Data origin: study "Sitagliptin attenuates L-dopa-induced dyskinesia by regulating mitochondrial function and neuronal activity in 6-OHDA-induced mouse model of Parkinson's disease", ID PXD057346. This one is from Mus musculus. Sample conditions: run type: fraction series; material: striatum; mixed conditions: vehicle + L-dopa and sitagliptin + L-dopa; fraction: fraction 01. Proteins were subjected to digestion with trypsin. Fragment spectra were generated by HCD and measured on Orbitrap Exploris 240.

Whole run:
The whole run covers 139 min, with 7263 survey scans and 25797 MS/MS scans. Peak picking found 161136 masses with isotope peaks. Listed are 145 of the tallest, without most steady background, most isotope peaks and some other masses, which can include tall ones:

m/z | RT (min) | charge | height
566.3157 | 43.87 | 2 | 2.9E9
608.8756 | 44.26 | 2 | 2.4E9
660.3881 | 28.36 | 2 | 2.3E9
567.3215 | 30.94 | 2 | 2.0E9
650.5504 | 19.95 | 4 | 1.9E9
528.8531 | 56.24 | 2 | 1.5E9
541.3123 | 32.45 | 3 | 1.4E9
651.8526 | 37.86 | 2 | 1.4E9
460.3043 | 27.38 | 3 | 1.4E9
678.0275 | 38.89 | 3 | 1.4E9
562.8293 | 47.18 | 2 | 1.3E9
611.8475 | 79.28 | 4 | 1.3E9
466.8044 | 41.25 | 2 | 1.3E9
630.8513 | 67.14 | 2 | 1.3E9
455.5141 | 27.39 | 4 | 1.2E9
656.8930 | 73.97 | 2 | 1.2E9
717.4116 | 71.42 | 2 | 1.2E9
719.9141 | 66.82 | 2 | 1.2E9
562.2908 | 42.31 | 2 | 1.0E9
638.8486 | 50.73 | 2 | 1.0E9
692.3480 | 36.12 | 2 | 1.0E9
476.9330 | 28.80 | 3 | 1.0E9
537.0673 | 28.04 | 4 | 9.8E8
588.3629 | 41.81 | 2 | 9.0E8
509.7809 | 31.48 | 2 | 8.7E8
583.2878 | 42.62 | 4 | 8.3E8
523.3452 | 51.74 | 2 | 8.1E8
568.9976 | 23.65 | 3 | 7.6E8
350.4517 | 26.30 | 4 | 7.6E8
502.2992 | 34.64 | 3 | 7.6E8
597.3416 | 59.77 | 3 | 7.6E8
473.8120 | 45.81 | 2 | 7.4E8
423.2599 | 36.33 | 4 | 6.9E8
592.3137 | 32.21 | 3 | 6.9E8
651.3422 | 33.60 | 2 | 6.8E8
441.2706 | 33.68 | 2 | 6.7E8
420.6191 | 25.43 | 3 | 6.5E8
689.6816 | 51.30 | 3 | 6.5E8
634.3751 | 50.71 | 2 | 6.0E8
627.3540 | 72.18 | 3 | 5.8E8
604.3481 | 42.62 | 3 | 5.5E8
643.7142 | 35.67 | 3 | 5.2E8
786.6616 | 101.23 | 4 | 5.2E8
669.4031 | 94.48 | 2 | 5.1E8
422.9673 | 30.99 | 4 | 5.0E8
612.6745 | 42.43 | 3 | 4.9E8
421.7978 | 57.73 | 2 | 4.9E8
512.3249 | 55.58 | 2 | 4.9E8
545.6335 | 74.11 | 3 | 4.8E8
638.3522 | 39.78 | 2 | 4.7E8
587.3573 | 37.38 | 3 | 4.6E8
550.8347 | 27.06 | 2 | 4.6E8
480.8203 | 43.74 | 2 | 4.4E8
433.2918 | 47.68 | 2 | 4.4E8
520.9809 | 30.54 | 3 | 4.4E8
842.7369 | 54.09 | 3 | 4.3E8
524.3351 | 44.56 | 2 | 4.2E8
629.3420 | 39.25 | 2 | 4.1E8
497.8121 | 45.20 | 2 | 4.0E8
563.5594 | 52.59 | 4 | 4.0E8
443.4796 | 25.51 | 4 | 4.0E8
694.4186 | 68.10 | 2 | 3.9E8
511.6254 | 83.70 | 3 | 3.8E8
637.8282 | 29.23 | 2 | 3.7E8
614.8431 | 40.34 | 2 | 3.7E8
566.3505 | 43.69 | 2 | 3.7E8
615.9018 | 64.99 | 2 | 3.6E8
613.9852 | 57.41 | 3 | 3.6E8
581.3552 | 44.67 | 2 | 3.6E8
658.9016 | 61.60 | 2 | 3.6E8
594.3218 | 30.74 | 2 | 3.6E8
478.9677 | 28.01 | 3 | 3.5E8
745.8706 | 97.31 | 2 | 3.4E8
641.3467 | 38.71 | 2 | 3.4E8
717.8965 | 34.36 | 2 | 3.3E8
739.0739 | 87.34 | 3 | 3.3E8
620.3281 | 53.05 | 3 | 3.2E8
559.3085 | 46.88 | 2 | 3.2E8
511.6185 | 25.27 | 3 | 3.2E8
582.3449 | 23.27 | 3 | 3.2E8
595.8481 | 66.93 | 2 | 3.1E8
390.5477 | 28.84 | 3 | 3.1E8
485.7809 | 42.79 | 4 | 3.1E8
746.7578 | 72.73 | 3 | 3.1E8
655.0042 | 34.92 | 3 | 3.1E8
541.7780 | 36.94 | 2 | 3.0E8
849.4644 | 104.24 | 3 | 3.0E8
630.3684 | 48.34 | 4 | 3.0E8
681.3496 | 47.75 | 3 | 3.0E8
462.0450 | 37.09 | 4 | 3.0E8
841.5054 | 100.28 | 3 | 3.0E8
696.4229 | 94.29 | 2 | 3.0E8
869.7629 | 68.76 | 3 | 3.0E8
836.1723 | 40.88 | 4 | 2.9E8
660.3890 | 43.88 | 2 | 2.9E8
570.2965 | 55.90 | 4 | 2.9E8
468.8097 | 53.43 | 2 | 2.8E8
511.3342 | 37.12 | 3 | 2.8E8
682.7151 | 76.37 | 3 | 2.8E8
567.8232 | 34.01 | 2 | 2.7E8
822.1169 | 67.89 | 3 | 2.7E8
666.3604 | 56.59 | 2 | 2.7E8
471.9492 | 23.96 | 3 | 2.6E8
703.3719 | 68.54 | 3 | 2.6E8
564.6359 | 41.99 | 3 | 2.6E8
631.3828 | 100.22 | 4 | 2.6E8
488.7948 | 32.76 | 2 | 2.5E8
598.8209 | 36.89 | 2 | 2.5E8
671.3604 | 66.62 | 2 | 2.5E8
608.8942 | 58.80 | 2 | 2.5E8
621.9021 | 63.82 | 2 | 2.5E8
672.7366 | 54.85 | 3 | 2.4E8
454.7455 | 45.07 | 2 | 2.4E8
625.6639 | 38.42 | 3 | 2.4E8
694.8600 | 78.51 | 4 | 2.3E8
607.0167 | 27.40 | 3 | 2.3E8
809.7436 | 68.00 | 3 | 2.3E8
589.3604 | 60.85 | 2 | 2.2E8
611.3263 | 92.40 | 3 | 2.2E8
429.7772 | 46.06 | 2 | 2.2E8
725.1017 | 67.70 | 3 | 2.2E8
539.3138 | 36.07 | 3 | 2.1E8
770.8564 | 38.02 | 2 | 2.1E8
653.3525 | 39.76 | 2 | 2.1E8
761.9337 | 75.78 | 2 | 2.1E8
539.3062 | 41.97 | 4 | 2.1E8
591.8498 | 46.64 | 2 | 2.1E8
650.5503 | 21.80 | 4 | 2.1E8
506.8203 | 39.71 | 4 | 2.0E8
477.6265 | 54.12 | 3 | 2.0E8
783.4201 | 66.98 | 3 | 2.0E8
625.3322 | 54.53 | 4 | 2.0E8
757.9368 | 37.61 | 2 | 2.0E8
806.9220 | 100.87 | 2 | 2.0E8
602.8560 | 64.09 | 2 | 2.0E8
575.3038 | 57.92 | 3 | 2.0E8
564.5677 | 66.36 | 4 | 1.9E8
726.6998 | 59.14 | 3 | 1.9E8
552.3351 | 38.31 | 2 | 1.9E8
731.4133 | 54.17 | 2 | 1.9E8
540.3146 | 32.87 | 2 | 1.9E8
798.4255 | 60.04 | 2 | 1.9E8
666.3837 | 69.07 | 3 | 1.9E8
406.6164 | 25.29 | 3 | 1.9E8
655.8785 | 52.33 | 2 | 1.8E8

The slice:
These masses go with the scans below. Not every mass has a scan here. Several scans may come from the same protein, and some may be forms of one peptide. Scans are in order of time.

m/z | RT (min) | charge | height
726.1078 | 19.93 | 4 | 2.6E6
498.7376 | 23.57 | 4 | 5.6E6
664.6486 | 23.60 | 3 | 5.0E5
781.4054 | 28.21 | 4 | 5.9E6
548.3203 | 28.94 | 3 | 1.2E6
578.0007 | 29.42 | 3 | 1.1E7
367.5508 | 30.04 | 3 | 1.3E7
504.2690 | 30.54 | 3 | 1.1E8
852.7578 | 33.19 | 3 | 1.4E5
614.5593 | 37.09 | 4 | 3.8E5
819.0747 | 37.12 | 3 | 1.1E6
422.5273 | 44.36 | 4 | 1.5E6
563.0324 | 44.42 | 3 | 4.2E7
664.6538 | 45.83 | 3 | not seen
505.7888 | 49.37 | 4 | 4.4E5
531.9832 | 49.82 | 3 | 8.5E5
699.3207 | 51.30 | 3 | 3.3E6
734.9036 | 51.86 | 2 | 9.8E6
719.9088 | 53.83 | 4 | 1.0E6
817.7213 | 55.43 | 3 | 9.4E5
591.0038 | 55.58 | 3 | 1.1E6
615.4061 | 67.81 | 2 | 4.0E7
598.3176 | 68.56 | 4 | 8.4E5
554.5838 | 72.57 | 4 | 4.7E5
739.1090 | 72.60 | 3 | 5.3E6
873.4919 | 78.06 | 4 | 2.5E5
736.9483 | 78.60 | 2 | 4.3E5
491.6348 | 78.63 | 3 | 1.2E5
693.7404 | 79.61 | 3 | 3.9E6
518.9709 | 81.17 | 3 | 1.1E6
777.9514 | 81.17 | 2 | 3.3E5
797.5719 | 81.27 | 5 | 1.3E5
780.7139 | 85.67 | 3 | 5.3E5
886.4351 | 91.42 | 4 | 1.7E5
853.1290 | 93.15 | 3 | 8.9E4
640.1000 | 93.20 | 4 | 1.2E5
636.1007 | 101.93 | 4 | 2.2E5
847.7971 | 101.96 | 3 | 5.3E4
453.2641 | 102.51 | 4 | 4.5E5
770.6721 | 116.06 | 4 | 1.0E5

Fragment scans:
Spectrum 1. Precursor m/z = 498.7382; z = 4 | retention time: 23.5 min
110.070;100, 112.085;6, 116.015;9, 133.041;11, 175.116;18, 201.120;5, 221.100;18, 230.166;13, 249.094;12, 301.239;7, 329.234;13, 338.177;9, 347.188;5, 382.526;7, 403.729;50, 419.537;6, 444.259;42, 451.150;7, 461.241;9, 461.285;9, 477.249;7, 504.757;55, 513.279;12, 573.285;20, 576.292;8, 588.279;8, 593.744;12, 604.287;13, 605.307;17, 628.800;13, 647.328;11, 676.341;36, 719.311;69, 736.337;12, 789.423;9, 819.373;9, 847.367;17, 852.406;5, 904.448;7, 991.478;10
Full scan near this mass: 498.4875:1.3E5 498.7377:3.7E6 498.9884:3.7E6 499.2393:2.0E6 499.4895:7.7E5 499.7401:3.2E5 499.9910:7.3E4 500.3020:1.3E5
Sequence: (+229.16)-VDC(+57.02)DQHSDIAQRYR - 0.99
Peak identities:
110.070  H immonium
112.085  R-NH3 immonium
133.041  C(cam) immonium
175.116  y1
230.166  cleaved tag
301.239  a1
329.234  b1
338.177  y2
347.188  y5²⁺
382.526  y9³⁺
403.729  y6²⁺
444.259  b2
461.241  y7²⁺
477.249  y3-NH3
504.757  y8²⁺
573.285  y9²⁺
576.292  a3
593.744  b8²⁺
604.287  b3
605.307  y4-NH3
628.800  y10-NH3²⁺
676.341  y5-NH3
719.311  b4
789.423  y6-NH3
819.373  b12-NH3²⁺
847.367  b5
904.448  y7-NH3
991.478  y8-NH3

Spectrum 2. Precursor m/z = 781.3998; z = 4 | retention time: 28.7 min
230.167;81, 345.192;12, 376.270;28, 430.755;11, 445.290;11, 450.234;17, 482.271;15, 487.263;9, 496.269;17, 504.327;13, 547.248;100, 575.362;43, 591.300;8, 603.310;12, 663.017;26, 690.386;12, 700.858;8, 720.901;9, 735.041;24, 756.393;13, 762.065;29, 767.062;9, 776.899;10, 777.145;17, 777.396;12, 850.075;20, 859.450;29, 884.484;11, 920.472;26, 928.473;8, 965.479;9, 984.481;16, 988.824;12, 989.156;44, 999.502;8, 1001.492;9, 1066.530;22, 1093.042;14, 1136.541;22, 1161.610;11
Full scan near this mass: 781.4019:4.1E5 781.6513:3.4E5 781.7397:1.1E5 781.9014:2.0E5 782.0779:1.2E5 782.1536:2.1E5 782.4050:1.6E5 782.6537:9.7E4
Sequence: (+229.16)-DSN(+0.98)SK(+229.16)PPSNK(+229.16)QDTDTEDAQK(+229.16) - 0.85 / none of these - 0.15
Peak identities:
230.167  cleaved tag
345.192  b1
376.270  y1
445.290  int(SK(+229.16))
487.263  b5-H2O²⁺
496.269  b5²⁺
504.327  y2
547.248  b3
575.362  y3
663.017  b12³⁺
690.386  y4
735.041  b14³⁺
776.899  prec-H2O⁴⁺
777.145  prec-NH3⁴⁺
777.396  prec-NH3⁴⁺ isotope
850.075  b17³⁺
859.450  y17³⁺
920.472  y6
1066.530  y15²⁺
1136.541  y8

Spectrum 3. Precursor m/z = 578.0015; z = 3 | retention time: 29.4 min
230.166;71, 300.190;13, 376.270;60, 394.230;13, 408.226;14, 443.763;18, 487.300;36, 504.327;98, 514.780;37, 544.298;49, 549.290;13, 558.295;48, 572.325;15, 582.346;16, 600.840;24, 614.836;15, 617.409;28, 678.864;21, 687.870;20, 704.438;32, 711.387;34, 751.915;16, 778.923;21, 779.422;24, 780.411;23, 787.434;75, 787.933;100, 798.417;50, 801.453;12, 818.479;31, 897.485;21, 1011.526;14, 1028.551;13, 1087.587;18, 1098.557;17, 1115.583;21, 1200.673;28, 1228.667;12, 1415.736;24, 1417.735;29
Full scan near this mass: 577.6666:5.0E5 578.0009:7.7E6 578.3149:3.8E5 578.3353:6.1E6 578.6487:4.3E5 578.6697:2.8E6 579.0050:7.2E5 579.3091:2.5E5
Sequence: (+229.16)-VNRESVNSIQK(+229.16) - 0.99
Peak identities:
230.166  cleaved tag
300.190  b3²⁺
376.270  y1
408.226  b5²⁺
487.300  y2-NH3
504.327  y2
514.780  b7²⁺
549.290  b8-H2O²⁺
558.295  b8²⁺
572.325  prec-NH3³⁺
582.346  b3-NH3
614.836  b9²⁺
617.409  y3
678.864  b10²⁺
704.438  y4
711.387  b4-NH3
798.417  b5-NH3
801.453  y5-NH3
818.479  y5
897.485  b6-NH3
1011.526  b7-NH3
1028.551  b7
1087.587  a8
1098.557  b8-NH3
1115.583  b8
1200.673  a9
1228.667  b9

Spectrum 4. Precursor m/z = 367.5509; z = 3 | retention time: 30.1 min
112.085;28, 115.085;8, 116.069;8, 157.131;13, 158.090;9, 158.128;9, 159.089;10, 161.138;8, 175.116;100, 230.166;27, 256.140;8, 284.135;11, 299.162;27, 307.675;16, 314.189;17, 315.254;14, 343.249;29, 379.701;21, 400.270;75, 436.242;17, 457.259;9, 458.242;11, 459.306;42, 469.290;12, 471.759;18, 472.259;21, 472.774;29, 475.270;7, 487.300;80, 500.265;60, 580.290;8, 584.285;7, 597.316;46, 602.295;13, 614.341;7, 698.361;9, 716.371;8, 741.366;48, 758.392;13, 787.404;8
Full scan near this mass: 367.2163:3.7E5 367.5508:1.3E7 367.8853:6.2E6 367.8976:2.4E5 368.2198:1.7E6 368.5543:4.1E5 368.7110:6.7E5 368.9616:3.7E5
Sequence: (+229.16)-LGSPWRR - 0.95
Peak identities:
112.085  R-NH3 immonium
158.090  y1-NH3
159.089  W immonium
175.116  y1
230.166  cleaved tag
256.140  int(PW-CO)
284.135  int(PW)
299.162  y4-NH3²⁺
307.675  y4²⁺
314.189  y2-NH3
315.254  a1
343.249  b1
379.701  y6²⁺
400.270  b2
459.306  a3
469.290  b3-H2O
487.300  b3
500.265  y3-NH3
597.316  y4-NH3
614.341  y4
741.366  y6-NH3
758.392  y6

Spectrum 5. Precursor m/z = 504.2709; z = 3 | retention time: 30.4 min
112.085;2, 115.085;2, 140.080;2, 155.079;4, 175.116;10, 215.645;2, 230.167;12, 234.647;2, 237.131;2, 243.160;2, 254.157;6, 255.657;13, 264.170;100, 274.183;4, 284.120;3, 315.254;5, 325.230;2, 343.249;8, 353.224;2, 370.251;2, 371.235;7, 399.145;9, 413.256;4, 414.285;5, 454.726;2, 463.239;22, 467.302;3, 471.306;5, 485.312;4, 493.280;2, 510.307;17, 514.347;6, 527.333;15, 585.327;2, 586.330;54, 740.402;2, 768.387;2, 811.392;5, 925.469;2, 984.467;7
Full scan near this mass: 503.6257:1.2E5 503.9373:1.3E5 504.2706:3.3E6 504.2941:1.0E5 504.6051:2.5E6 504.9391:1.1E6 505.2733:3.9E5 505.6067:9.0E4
Sequence: (+229.16)-LAGDPGEDPRVR - 0.99
Peak identities:
112.085  R-NH3 immonium
155.079  int(PG)
175.116  y1
215.645  y3²⁺
230.167  cleaved tag
254.157  int(PR)
255.657  y4-NH3²⁺
264.170  y4²⁺
274.183  y2
284.120  int(PGE)
315.254  a1
343.249  b1
353.224  int(PRV)
399.145  int(DPGE)
413.256  y3-NH3
414.285  b2
454.726  y8-NH3²⁺
463.239  y8²⁺
471.306  b3
510.307  y4-NH3
527.333  y4
586.330  b4
740.402  b6
811.392  y7-NH3
925.469  y8
984.467  b8

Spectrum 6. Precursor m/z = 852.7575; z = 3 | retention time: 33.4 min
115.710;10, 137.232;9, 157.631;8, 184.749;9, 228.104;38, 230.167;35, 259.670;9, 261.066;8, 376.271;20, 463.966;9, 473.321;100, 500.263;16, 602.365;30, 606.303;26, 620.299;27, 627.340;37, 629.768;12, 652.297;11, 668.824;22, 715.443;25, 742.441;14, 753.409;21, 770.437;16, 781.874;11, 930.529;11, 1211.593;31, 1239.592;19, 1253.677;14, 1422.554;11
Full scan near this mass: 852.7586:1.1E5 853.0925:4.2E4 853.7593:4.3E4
Sequence: (+229.16)-RQQQPC(+57.02)M(+15.99)EPPESQLEPK(+229.16) - 0.90
Peak identities:
230.167  cleaved tag
376.271  y1
473.321  y2
602.365  y3
627.340  y9²⁺
652.297  b8²⁺
715.443  y4
742.441  a4
753.409  b4-NH3
770.437  b4
930.529  y6
1239.592  b8-CH4SO
1253.677  y9

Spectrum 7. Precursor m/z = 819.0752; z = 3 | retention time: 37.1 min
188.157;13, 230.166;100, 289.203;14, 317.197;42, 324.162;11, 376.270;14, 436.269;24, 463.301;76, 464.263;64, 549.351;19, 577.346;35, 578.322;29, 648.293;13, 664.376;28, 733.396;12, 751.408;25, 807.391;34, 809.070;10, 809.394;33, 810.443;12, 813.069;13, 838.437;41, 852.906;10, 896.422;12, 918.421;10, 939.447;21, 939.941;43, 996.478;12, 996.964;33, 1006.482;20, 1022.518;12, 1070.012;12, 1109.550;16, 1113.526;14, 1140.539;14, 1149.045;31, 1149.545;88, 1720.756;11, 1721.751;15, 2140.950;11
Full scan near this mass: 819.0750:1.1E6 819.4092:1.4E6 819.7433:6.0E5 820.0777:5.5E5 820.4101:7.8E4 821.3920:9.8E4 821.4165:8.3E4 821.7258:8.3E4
Sequence: (+229.16)-SFISSSPSSPSRAQGGDDSK(+229.16) - 0.99
Peak identities:
230.166  cleaved tag
289.203  a1
317.197  b1
376.270  y1
436.269  a2
463.301  y2
464.263  b2
549.351  a3
577.346  b3
578.322  y3
664.376  b4
733.396  b5-H2O
751.408  b5
807.391  y6
809.394  y14²⁺
810.443  a6
813.069  prec-H2O³⁺
838.437  b6
852.906  y15²⁺
896.422  y16²⁺
918.421  y7-NH3
939.447  b17²⁺
939.941  y17²⁺
996.478  y18²⁺
996.964  b18²⁺
1006.482  y8
1022.518  b8
1070.012  y19²⁺
1109.550  b9

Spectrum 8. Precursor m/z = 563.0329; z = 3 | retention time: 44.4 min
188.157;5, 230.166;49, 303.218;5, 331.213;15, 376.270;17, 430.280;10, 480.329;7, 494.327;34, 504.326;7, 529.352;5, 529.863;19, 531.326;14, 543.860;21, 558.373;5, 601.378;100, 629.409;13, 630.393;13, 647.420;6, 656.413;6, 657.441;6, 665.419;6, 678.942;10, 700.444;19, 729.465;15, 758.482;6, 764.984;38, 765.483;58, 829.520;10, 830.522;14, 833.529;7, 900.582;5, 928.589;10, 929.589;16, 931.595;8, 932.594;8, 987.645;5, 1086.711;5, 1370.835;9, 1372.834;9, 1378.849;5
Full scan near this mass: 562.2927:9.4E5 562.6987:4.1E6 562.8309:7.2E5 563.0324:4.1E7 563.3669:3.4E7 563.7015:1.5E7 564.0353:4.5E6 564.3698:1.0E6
Sequence: (+229.16)-TVTVK(+229.16)VPQK(+229.16) - 0.99
Peak identities:
230.166  cleaved tag
303.218  a1
331.213  b1
376.270  y1
430.280  b2
494.327  b5²⁺
504.326  y2
529.352  y5²⁺
531.326  b3
543.860  b6²⁺
558.373  int(TVK(+229.16))
601.378  y3
629.409  y7²⁺
630.393  b4
656.413  b8²⁺
657.441  int(VTVK(+229.16))
678.942  y8²⁺
700.444  y4
987.645  b5
1086.711  b6

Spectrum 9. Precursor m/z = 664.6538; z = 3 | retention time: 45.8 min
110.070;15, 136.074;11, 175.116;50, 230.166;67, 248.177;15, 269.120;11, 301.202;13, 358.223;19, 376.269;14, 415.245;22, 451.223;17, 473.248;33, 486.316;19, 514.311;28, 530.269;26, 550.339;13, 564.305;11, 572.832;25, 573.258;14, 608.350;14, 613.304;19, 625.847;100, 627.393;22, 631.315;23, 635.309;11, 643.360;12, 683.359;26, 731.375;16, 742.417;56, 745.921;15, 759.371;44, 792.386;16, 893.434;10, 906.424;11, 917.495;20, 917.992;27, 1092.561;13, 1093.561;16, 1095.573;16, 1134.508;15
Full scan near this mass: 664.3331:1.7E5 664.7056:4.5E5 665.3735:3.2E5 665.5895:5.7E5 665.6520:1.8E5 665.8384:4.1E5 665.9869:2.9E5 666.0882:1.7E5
Sequence: (+229.16)-QN(+0.98)GTQVNNNNNIFER - 0.99
Peak identities:
175.116  y1
230.166  cleaved tag
358.223  b1
451.223  y3
473.248  b2
530.269  b3
564.305  y4
613.304  b4-H2O
631.315  b4
731.375  a5
759.371  b5
792.386  y6
906.424  y7
1134.508  y9

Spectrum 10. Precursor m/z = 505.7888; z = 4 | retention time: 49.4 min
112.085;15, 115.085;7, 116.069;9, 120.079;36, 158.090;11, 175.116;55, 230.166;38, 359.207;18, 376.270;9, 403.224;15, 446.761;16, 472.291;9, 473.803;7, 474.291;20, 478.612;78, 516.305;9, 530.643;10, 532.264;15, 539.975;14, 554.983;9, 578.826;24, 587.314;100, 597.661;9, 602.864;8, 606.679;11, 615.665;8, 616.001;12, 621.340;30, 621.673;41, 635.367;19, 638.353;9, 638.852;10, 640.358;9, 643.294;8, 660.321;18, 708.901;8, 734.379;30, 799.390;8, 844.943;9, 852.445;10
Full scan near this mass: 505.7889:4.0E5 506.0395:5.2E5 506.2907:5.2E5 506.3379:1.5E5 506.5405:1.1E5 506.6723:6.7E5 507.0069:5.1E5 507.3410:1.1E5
Sequence: (+229.16)-ELDFIK(+229.16)RQEVER - 0.99
Peak identities:
112.085  R-NH3 immonium
120.079  F immonium
158.090  y1-NH3
175.116  y1
230.166  cleaved tag
359.207  b1
403.224  y3
472.291  b2
478.612  y9³⁺
532.264  y4
539.975  b9³⁺
578.826  y7-NH3²⁺
587.314  b3
602.864  b6²⁺
635.367  y8-NH3²⁺
643.294  y5-NH3
660.321  y5
708.901  y9-NH3²⁺
734.379  b4
799.390  y6-NH3

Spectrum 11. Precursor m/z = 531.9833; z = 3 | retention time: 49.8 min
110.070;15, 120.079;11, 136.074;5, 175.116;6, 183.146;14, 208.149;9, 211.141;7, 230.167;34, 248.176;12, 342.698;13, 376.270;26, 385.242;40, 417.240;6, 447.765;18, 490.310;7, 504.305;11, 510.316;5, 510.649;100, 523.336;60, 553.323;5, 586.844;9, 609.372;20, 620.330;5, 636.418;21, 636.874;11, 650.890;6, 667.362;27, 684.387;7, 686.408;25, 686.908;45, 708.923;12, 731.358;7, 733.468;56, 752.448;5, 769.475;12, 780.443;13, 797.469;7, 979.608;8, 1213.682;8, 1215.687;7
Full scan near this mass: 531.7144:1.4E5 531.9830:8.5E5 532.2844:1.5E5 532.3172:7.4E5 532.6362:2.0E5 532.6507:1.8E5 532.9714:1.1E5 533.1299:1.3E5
Sequence: (+229.16)-M(+15.99)RTNLPIFK(+229.16) - 0.99
Peak identities:
120.079  F immonium
230.167  cleaved tag
376.270  y1
510.649  prec-CH4SO³⁺
523.336  y2
609.372  y8²⁺
636.418  y3
684.387  b4-CH4SO
731.358  b4-NH3
733.468  y4
797.469  prec²⁺

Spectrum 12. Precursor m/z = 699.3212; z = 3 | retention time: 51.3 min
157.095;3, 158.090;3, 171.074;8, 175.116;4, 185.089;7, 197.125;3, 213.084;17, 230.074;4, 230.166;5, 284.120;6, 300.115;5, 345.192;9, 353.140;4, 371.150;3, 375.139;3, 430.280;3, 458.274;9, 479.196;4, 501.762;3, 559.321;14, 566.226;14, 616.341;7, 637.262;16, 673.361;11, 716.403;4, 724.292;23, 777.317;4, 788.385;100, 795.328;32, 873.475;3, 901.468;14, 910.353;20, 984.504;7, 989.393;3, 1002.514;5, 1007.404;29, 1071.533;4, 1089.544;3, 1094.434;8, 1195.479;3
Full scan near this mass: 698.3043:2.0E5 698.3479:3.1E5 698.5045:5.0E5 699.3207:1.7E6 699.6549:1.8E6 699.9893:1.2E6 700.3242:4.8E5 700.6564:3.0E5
Sequence: (+229.16)-DLTGGDLTSPDASASSC(+57.02)GR - 0.99
Peak identities:
157.095  int(SP-CO)
158.090  y1-NH3
175.116  y1
185.089  int(SP)
213.084  int(PD)
230.074  int(GGD)
230.166  cleaved tag
284.120  int(PDA)
300.115  int(SPD)
345.192  b1
371.150  int(SPDA)
375.139  y3-NH3
430.280  a2
458.274  b2
479.196  y4
559.321  b3
566.226  y5
616.341  b4
637.262  y6
673.361  b5
724.292  y7
777.317  y8-H2O
788.385  b6
795.328  y8
873.475  a7
901.468  b7
910.353  y9
984.504  b8-H2O
989.393  y10-H2O
1002.514  b8
1007.404  y10
1071.533  b9-H2O
1089.544  b9
1094.434  y11
1195.479  y12

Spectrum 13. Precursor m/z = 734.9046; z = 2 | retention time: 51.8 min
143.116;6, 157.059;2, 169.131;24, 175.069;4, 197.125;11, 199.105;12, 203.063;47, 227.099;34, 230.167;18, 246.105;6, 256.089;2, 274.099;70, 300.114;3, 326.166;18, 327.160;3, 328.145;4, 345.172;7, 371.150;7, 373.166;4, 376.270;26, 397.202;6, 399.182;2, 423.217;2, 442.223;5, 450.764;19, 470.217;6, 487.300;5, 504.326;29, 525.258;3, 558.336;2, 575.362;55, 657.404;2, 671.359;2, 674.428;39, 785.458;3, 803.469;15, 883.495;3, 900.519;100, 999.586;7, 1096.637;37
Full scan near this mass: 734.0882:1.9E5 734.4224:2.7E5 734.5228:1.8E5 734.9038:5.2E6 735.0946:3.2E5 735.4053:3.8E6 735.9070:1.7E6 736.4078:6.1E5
Sequence: SDAVPVPEVAQK(+229.16) - 0.99
Peak identities:
169.131  int(VP-CO)
175.069  a2
197.125  int(VP)
199.105  int(PE-CO)
203.063  b2
227.099  int(PE)
230.167  cleaved tag
246.105  a3
256.089  b3-H2O
274.099  b3
326.166  int(VPE)
345.172  a4
373.166  b4
376.270  y1
397.202  int(PEVA)
423.217  int(PVPE)
442.223  a5
450.764  y6²⁺
470.217  b5
487.300  y2-NH3
504.326  y2
525.258  int(PEVAQ)
558.336  y3-NH3
575.362  y3
657.404  y4-NH3
674.428  y4
785.458  y5-H2O
803.469  y5
883.495  y6-NH3
900.519  y6
999.586  y7
1096.637  y8

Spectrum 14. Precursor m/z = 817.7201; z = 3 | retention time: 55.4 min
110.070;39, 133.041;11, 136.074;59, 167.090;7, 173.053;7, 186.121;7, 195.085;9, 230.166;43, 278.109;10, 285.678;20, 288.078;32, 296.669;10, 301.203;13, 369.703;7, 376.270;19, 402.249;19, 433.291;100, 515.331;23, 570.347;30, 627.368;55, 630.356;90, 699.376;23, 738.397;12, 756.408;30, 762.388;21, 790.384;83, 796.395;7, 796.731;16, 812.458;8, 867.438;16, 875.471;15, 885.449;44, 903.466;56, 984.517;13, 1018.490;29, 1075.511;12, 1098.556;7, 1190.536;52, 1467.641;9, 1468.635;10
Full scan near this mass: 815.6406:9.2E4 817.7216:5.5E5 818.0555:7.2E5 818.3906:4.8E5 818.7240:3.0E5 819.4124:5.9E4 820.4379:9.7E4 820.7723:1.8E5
Sequence: (+229.16)-ATLDC(+57.02)LN(+0.98)GDYNVEEGHGK(+229.16) - 0.99
Peak identities:
110.070  H immonium
133.041  C(cam) immonium
136.074  Y immonium
167.090  int(GH-CO)
173.053  int(N(+0.98)G)
195.085  int(GH)
230.166  cleaved tag
278.109  int(YN)
285.678  y3²⁺
288.078  int(N(+0.98)GD)
301.203  b1
369.703  y5-H2O²⁺
376.270  y1
402.249  b2
433.291  y2
515.331  b3
570.347  y3
627.368  y4
630.356  b4
738.397  y5-H2O
756.408  y5
762.388  a5
790.384  b5
867.438  y6-H2O
875.471  a6
885.449  y6
903.466  b6
984.517  y7
1018.490  b7
1075.511  b8
1098.556  y8
1190.536  b9
1467.641  b11
1468.635  b11 isotope

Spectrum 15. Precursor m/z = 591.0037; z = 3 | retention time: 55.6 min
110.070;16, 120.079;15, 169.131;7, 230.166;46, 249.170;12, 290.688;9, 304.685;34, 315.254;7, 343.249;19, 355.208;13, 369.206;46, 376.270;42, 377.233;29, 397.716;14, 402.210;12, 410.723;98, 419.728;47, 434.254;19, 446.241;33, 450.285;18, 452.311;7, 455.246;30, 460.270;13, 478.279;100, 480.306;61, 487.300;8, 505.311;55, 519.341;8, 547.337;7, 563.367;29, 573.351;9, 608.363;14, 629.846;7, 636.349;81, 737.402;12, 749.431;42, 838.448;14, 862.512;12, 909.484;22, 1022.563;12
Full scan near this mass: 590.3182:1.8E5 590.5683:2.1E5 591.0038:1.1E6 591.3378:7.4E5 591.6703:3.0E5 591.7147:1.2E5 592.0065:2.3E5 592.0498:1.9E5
Sequence: (+229.16)-IHQETALLMEK(+229.16) - 0.99
Peak identities:
110.070  H immonium
230.166  cleaved tag
304.685  b3²⁺
315.254  a1
343.249  b1
369.206  b4²⁺
376.270  y1
410.723  b5-H2O²⁺
419.728  b5²⁺
446.241  b6-H2O²⁺
452.311  a2
455.246  b6²⁺
480.306  b2
487.300  y2-H2O
505.311  y2
608.363  b3
636.349  y3
737.402  b4
749.431  y4
838.448  b5
862.512  y5
909.484  b6
1022.563  b7

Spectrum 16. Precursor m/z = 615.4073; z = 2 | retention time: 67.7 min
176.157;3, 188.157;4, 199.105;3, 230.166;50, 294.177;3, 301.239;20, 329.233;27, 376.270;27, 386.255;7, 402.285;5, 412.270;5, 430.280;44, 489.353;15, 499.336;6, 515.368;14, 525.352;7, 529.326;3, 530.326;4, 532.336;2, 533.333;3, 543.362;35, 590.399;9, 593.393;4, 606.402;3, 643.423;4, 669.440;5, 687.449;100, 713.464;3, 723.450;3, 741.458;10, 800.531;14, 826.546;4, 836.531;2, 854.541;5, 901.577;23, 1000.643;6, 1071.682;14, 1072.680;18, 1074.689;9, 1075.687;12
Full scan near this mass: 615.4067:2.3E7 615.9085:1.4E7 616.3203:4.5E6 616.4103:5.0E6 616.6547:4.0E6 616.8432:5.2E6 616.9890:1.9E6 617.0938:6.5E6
Sequence: (+229.16)-VTLPTIK(+229.16) - 0.99
Peak identities:
199.105  int(PT)
230.166  cleaved tag
301.239  a1
329.233  b1
376.270  y1
402.285  a2
412.270  b2-H2O
430.280  b2
489.353  y2
515.368  a3
525.352  b3-H2O
543.362  b3
590.399  y3
606.402  prec-H2O²⁺
669.440  y4-H2O
687.449  y4
713.464  a5
723.450  b5-H2O
741.458  b5
800.531  y5
826.546  a6
836.531  b6-H2O
854.541  b6
901.577  y6

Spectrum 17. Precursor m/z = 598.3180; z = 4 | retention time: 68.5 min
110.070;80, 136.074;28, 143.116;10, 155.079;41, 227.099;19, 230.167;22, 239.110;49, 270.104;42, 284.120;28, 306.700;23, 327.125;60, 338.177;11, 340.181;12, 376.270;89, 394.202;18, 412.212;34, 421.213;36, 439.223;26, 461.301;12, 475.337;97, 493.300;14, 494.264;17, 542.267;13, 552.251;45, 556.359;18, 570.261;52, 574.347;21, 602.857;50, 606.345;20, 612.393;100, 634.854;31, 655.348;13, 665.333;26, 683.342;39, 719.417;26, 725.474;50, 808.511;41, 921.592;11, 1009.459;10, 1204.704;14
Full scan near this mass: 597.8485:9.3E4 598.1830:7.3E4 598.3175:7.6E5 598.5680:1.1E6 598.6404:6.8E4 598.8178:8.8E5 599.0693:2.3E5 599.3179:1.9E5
Sequence: HTVTMIPGDGIGPELM(+15.99)LHVK(+229.16) - 0.99
Peak identities:
110.070  H immonium
155.079  int(PG)
227.099  int(PE)
230.167  cleaved tag
239.110  b2
270.104  int(PGD)
284.120  int(GPE)
306.700  y3²⁺
327.125  int(PGDG)
338.177  b3
340.181  int(PEL)
376.270  y1
421.213  b4-H2O
439.223  b4
461.301  y6-CH4SO²⁺
475.337  y2
493.300  y6²⁺
542.267  a5
552.251  b5-H2O
570.261  b5
574.347  y8-CH4SO²⁺
602.857  y9-CH4SO²⁺
606.345  y8²⁺
612.393  y3
634.854  y9²⁺
655.348  a6
665.333  b6-H2O
683.342  b6
725.474  y4
808.511  y5-CH4SO
921.592  y6-CH4SO
1009.459  b10
1204.704  y9-CH4SO

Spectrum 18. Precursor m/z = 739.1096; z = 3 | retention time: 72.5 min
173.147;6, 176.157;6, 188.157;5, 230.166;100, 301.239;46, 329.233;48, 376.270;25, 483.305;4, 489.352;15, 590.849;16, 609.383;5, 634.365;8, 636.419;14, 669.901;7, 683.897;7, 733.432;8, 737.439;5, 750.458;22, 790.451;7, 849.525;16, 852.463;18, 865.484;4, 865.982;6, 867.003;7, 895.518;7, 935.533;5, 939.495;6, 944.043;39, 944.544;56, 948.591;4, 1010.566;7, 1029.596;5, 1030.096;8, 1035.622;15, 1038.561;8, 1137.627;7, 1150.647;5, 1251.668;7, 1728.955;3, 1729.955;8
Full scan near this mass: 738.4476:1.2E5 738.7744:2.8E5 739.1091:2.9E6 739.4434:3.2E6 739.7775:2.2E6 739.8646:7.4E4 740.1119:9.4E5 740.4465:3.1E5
Sequence: (+229.16)-VPGPK(+229.16)QDSVVNFLK(+229.16) - 0.99
Peak identities:
230.166  cleaved tag
301.239  a1
329.233  b1
376.270  y1
483.305  b3
489.352  y2
590.849  b7²⁺
609.383  int(PGPK(+229.16))
634.365  b8²⁺
636.419  y3
683.897  b9²⁺
733.432  b10²⁺
737.439  int(PGPK(+229.16)Q)
750.458  y4
790.451  b11²⁺
849.525  y5
852.463  int(PGPK(+229.16)QD)
867.003  y11²⁺
895.518  y12²⁺
935.533  y13-NH3²⁺
944.043  y13²⁺
944.544  y13²⁺ isotope
948.591  y6
1035.622  y7
1150.647  y8

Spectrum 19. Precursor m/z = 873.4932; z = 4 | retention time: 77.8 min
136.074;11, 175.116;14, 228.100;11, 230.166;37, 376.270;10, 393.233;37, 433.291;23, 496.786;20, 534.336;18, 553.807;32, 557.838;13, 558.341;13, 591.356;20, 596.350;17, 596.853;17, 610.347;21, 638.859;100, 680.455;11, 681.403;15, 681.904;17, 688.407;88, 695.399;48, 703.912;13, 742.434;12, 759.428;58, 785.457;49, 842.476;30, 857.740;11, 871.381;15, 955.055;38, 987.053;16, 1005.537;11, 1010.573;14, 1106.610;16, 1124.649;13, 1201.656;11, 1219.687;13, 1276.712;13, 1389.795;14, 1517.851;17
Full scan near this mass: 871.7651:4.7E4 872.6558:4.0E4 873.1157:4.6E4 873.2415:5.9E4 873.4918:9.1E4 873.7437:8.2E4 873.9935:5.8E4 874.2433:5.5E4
Sequence: (+229.16)-EK(+229.16)FENLGIQPPK(+229.16)GVLM(+15.99)YGPPGTGK(+229.16) at M+1 - 0.95
Peak identities:
136.074  Y immonium
230.166  cleaved tag
376.270  y1
393.233  y6²⁺
433.291  y2
496.786  b4²⁺
534.336  y3
553.807  b5²⁺
591.356  y4
610.347  b6²⁺
638.859  b7²⁺
688.407  y5
695.399  b8²⁺
742.434  b14³⁺
759.428  b9²⁺
785.457  y6
842.476  y7
955.055  y15-CH4SO²⁺
987.053  y15²⁺
1005.537  y8
1106.610  b5
1201.656  y10-CH4SO
1219.687  b6
1276.712  b7
1389.795  b8
1517.851  b9

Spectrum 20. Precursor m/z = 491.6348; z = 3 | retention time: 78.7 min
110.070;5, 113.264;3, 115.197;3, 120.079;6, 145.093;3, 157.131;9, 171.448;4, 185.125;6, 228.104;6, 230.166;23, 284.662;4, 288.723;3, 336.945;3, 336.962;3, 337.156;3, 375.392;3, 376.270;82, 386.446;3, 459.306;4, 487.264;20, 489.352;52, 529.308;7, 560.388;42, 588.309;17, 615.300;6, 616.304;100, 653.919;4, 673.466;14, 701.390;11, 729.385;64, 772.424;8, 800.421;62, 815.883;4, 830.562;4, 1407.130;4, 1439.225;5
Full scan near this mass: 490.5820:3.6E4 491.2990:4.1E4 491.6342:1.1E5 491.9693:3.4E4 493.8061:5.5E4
Sequence: (+229.16)-GAEELALALK(+229.16) - 0.99
Peak identities:
157.131  int(LA-CO)
185.125  int(LA)
230.166  cleaved tag
376.270  y1
487.264  b3
489.352  y2
560.388  y3
588.309  a4
616.304  b4
673.466  y4
701.390  a5
729.385  b5
772.424  a6
800.421  b6

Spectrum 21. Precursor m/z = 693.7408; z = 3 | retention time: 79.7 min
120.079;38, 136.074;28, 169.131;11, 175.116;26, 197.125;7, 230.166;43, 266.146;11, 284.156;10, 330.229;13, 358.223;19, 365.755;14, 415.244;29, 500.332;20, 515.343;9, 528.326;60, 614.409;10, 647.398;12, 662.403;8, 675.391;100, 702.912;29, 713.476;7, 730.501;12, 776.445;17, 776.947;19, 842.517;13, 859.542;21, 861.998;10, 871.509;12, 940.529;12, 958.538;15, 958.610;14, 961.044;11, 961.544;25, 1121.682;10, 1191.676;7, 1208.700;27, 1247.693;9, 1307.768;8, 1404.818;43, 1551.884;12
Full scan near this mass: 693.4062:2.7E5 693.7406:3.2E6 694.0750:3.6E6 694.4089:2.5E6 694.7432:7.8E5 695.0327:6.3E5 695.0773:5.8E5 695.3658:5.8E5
Sequence: (+229.16)-QGIFPVSYVEVVK(+229.16)R - 0.99
Peak identities:
120.079  F immonium
136.074  Y immonium
169.131  int(PV-CO)
175.116  y1
197.125  int(PV)
230.166  cleaved tag
266.146  int(PVS-H2O)
284.156  int(PVS)
330.229  a1
358.223  b1
365.755  y4²⁺
415.244  b2
500.332  a3
515.343  y2-NH3
528.326  b3
614.409  y3-NH3
647.398  a4
675.391  b4
702.912  y10²⁺
713.476  y4-NH3
730.501  y4
776.445  y11²⁺
776.947  y11²⁺ isotope
842.517  y5-NH3
859.542  y5
871.509  b6
940.529  b7-H2O
958.538  b7
958.610  y6
1191.676  y8-NH3
1208.700  y8
1307.768  y9
1404.818  y10
1551.884  y11

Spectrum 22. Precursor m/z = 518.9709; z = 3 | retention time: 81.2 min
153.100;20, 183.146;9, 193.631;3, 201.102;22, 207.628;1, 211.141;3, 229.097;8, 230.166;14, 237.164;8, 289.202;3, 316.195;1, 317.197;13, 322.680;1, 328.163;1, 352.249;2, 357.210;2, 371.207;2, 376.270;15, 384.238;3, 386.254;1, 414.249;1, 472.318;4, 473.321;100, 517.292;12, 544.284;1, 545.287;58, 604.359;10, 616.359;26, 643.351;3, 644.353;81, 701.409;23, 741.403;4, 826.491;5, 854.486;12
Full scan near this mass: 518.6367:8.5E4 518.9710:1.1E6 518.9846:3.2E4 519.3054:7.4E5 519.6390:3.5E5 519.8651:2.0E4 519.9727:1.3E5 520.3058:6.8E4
Sequence: (+229.16)-SPMVPLPMPK(+229.16) - 0.99
Peak identities:
183.146  int(PL-CO)
201.102  int(PM-CO)
211.141  int(PL)
229.097  int(PM)
230.166  cleaved tag
237.164  y2²⁺
289.202  a1
317.197  b1
328.163  int(PMV)
376.270  y1
386.254  a2
414.249  b2
473.321  y2
517.292  a3
545.287  b3
604.359  y3
616.359  a4
644.353  b4
701.409  y4
741.403  b5
826.491  a6
854.486  b6

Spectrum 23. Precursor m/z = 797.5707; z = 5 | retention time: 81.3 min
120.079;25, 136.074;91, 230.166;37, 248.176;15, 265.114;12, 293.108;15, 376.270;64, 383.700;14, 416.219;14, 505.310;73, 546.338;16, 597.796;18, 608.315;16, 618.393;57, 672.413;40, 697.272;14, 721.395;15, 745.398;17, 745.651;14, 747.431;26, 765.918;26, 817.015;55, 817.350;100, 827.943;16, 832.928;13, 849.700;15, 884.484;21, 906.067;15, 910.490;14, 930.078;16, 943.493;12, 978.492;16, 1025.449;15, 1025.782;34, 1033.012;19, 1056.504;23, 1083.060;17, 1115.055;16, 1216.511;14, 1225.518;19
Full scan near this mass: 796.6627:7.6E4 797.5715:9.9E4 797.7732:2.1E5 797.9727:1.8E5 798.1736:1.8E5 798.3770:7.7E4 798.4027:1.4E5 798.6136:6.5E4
Sequence: (+229.16)-VFNTYSN(+0.98)EDYDRRNDDVDPVAASAEYELEK(+229.16) - 0.50 / (+229.16)-VFN(+0.98)TYSNEDYDRRNDDVDPVAASAEYELEK(+229.16) - 0.30 / none of these - 0.20
Peak identities (best match):
120.079  F immonium
136.074  Y immonium
230.166  cleaved tag
265.114  int(TY)
293.108  int(EY)
376.270  y1
505.310  y2
618.393  y3
745.651  b16³⁺
747.431  y4
817.015  b18³⁺
817.350  b18³⁺ isotope
906.067  b21³⁺
910.490  y5
1025.449  b25³⁺
1025.782  b25³⁺ isotope
1056.504  b7
1216.511  b18-NH3²⁺

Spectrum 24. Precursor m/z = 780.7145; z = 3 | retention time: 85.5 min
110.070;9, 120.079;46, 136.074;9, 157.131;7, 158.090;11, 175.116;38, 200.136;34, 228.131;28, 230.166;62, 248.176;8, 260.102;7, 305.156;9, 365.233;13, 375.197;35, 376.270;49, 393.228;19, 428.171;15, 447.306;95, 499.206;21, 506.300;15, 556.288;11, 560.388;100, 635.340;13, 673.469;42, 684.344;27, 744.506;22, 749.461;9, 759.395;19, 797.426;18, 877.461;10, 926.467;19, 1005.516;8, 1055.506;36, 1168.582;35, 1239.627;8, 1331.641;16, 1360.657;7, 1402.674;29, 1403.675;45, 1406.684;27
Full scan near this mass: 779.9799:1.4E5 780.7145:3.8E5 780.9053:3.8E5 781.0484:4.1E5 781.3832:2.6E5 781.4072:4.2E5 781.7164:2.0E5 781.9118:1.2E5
Sequence: NLFMQMGM(+15.99)EPSENAAIIAK(+229.16) - 0.30 / NLFMQM(+15.99)GMEPSENAAIIAK(+229.16) - 0.30 / NLFM(+15.99)QMGMEPSENAAIIAK(+229.16) - 0.25
Peak identities (best match):
120.079  F immonium
200.136  a2
228.131  b2
230.166  cleaved tag
260.102  int(MQ)
375.197  b3
376.270  y1
428.171  int(PSEN)
447.306  y2
499.206  int(PSENA)
560.388  y3
673.469  y4
744.506  y5

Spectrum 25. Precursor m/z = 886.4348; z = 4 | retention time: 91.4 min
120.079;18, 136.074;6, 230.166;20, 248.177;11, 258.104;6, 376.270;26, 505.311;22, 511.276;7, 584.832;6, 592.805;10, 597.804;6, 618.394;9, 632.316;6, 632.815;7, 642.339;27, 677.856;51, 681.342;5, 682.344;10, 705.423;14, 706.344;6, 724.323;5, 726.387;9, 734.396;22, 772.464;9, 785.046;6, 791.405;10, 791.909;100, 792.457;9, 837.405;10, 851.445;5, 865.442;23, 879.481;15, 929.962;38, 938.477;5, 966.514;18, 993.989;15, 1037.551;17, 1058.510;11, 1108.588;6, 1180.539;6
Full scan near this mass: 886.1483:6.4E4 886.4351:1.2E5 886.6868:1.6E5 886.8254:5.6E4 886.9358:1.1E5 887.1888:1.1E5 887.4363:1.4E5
Sequence: not identified

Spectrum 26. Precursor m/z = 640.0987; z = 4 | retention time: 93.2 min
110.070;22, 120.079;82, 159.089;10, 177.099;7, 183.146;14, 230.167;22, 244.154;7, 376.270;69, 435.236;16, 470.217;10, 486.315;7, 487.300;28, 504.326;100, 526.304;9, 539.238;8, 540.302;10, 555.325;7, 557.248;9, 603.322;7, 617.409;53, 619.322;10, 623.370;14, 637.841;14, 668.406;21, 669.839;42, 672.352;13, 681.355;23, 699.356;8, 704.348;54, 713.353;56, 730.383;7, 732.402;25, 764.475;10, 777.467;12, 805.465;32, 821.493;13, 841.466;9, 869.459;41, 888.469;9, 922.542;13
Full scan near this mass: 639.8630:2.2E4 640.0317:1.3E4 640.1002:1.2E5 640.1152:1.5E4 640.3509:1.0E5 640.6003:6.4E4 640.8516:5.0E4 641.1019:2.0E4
Sequence: (+229.16)-M(+15.99)ELLHPLGSDSPITGFLQK(+229.16) - 0.99
Peak identities:
110.070  H immonium
120.079  F immonium
230.167  cleaved tag
244.154  y2-NH3²⁺
376.270  y1
435.236  b5²⁺
470.217  int(PLGSD)
486.315  y2-H2O
487.300  y2-NH3
504.326  y2
540.302  b7²⁺
555.325  b3-CH4SO
557.248  int(PLGSDS)
603.322  b9-H2O²⁺
617.409  y3
619.322  b3
668.406  b4-CH4SO
669.839  b10²⁺
704.348  b11-H2O²⁺
713.353  b11²⁺
732.402  b4
764.475  y4
805.465  b5-CH4SO
821.493  y5
841.466  a5
869.459  b5
922.542  y6

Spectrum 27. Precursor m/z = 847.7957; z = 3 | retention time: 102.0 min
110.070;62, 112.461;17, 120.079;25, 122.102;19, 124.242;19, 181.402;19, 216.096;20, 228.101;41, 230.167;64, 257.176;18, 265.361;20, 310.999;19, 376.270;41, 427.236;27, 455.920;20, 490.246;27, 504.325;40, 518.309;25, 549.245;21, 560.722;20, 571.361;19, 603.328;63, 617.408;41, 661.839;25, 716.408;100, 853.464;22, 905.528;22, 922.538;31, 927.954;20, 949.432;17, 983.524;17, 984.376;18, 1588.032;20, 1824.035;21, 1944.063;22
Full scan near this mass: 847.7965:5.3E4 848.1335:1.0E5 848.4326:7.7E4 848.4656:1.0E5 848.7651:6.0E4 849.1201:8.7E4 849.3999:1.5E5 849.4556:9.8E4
Relative to scan 26, this peptide measures about 16.00 Da lighter. Shared peaks include scan 26's y1, y2, y3 and y6. Moved by the same mass, divided by the ion's charge: scan 26's b3 to 603.328, b4 to 716.408, b5 to 853.464, b5²⁺ to 427.236, b10²⁺ to 661.839.
Sequence: (+229.16)-MELLHPLGSDSPITGFLQK(+229.16) - 0.90
Peak identities:
110.070  H immonium
120.079  F immonium
230.167  cleaved tag
376.270  y1
427.236  b5²⁺
490.246  b2
504.325  y2
518.309  y7²⁺
603.328  b3
617.408  y3
661.839  b10²⁺
716.408  b4
853.464  b5
922.538  y6

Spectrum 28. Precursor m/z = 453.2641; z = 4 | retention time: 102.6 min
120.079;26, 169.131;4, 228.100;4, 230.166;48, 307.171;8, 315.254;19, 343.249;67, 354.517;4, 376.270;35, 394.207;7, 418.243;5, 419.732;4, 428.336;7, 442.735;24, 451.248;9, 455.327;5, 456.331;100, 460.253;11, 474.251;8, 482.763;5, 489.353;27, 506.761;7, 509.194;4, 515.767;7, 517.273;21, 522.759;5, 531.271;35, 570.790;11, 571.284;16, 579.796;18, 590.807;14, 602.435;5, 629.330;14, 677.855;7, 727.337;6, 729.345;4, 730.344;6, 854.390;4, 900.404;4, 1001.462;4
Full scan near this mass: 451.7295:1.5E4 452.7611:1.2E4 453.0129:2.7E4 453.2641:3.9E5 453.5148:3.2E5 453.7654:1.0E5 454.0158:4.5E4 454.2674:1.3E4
Sequence: no confident match

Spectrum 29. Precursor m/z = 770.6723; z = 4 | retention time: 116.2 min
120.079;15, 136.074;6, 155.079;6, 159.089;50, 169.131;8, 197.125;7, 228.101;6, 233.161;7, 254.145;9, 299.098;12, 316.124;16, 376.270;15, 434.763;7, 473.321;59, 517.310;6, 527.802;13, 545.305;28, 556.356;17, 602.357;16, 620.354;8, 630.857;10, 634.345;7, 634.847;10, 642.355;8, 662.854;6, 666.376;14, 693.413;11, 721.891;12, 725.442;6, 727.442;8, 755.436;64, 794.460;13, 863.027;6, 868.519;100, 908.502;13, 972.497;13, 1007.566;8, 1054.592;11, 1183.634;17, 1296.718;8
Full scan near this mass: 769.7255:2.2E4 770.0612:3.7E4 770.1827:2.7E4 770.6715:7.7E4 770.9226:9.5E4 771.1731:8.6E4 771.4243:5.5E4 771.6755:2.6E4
Sequence: (+229.16)-VSEPLLWELFLQAGPVVNTHM(+15.99)PK(+229.16) - 0.99
Peak identities:
120.079  F immonium
155.079  int(GP)
159.089  W immonium
169.131  int(PV-CO)
197.125  int(PV)
254.145  int(GPV)
316.124  int(WE)
376.270  y1
473.321  y2
517.310  a3
545.305  b3
556.356  y3-CH4SO
620.354  y3
630.857  y10-CH4SO²⁺
634.345  y9²⁺
634.847  y9²⁺ isotope
642.355  b4
662.854  y10²⁺
693.413  y4-CH4SO
727.442  a5
755.436  b5
794.460  y5-CH4SO
868.519  b6
908.502  y6-CH4SO
972.497  y6
1007.566  y7-CH4SO
1054.592  b7
1183.634  b8
1296.718  b9

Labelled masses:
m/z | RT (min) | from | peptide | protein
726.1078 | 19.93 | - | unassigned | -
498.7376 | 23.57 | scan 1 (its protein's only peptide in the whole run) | (+229.16)-VDC(+57.02)DQHSDIAQRYR | Erp44 (rests on one peptide)
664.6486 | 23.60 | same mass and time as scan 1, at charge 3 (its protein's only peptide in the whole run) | (+229.16)-VDC(+57.02)DQHSDIAQRYR | Erp44 (rests on one peptide)
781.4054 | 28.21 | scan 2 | (+229.16)-DSN(+0.98)SK(+229.16)PPSNK(+229.16)QDTDTEDAQK(+229.16) | Ppp1r9a
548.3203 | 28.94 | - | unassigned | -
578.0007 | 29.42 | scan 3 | (+229.16)-VNRESVNSIQK(+229.16) | Crat
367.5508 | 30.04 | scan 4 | (+229.16)-LGSPWRR | Aldh2 (or a close relative)
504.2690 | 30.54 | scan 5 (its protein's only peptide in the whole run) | (+229.16)-LAGDPGEDPRVR | Pdxp (rests on one peptide)
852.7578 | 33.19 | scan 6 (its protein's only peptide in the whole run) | (+229.16)-RQQQPC(+57.02)M(+15.99)EPPESQLEPK(+229.16) | Znf512 (rests on one peptide)
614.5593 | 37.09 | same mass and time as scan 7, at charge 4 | (+229.16)-SFISSSPSSPSRAQGGDDSK(+229.16) | Sorbs2
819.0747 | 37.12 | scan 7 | (+229.16)-SFISSSPSSPSRAQGGDDSK(+229.16) | Sorbs2
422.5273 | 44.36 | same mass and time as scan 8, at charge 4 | (+229.16)-TVTVK(+229.16)VPQK(+229.16) | Aldh2
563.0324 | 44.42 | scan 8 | (+229.16)-TVTVK(+229.16)VPQK(+229.16) | Aldh2
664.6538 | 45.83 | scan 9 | (+229.16)-QN(+0.98)GTQVNNNNNIFER | Ppp1r9a
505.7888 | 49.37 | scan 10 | (+229.16)-ELDFIK(+229.16)RQEVER | Ppp1r9a
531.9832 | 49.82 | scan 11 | (+229.16)-M(+15.99)RTNLPIFK(+229.16) | Snx12
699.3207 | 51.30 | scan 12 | (+229.16)-DLTGGDLTSPDASASSC(+57.02)GR | Ppp1r9a
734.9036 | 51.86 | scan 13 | SDAVPVPEVAQK(+229.16) | Ppp1r9a
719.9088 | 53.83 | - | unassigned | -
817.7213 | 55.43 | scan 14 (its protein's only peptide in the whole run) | (+229.16)-ATLDC(+57.02)LN(+0.98)GDYNVEEGHGK(+229.16) | Adcy8 (rests on one peptide)
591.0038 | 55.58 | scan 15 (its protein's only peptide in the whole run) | (+229.16)-IHQETALLMEK(+229.16) | Usp8 (rests on one peptide)
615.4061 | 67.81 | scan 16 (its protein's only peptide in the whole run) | (+229.16)-VTLPTIK(+229.16) | Mark1 (rests on one peptide)
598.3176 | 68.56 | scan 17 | HTVTMIPGDGIGPELM(+15.99)LHVK(+229.16) | Idh3g
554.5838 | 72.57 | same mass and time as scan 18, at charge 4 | (+229.16)-VPGPK(+229.16)QDSVVNFLK(+229.16) | Crat
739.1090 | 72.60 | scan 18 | (+229.16)-VPGPK(+229.16)QDSVVNFLK(+229.16) | Crat
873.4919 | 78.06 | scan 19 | (+229.16)-EK(+229.16)FENLGIQPPK(+229.16)GVLM(+15.99)YGPPGTGK(+229.16) at M+1 | Psmc3
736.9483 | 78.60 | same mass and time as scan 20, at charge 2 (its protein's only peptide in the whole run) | (+229.16)-GAEELALALK(+229.16) | Lrrc45 (rests on one peptide)
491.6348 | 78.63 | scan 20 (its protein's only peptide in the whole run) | (+229.16)-GAEELALALK(+229.16) | Lrrc45 (rests on one peptide)
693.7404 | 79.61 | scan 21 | (+229.16)-QGIFPVSYVEVVK(+229.16)R | Sorbs2
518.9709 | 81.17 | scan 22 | (+229.16)-SPMVPLPMPK(+229.16) | Crat
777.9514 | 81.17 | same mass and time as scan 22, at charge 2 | (+229.16)-SPMVPLPMPK(+229.16) | Crat
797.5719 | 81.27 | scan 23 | (+229.16)-VFNTYSN(+0.98)EDYDRRNDDVDPVAASAEYELEK(+229.16) (only a guess) | Ppp1r9a, if the peptide is right
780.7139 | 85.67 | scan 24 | NLFMQMGM(+15.99)EPSENAAIIAK(+229.16) (site uncertain) | Ppp1r9a
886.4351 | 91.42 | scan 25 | unassigned | -
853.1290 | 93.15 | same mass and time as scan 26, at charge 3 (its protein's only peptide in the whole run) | (+229.16)-M(+15.99)ELLHPLGSDSPITGFLQK(+229.16) | Mcee (rests on one peptide)
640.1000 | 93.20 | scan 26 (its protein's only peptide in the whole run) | (+229.16)-M(+15.99)ELLHPLGSDSPITGFLQK(+229.16) | Mcee (rests on one peptide)
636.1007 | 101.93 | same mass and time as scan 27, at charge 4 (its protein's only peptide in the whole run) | (+229.16)-MELLHPLGSDSPITGFLQK(+229.16) | Mcee (rests on one peptide)
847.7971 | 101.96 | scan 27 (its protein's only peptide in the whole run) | (+229.16)-MELLHPLGSDSPITGFLQK(+229.16) | Mcee (rests on one peptide)
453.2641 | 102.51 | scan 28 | unassigned | -
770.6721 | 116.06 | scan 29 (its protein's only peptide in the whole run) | (+229.16)-VSEPLLWELFLQAGPVVNTHM(+15.99)PK(+229.16) | Sf3b4 (rests on one peptide)

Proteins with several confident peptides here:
- Scans 2, 9, 10, 12, 13 and 24: 6 peptides of Neurabin-1 (Ppp1r9a, H3BJD6). These scans cover residues 68-86, 254-285, 364-382, 779-790 and 824-838 of its 1292 residues. Scan 23 may belong here too.
- Scans 3, 18 and 22: 3 peptides of Carnitine O-acetyltransferase (Crat, P47934). These scans cover residues 182-195, 271-281 and 370-379 of its 626 residues.
- Scans 4 and 8: 2 peptides of Aldehyde dehydrogenase, mitochondrial (Aldh2, P47738). These scans cover residues 91-97 and 509-517 of its 519 residues. 1 of the peptides could also come from a close relative.
- Scans 7 and 21: 2 peptides of Sorbin and SH3 domain-containing protein 2 (Sorbs2, Q3UTJ2). These scans cover residues 374-393 and 1066-1079 of its 1180 residues.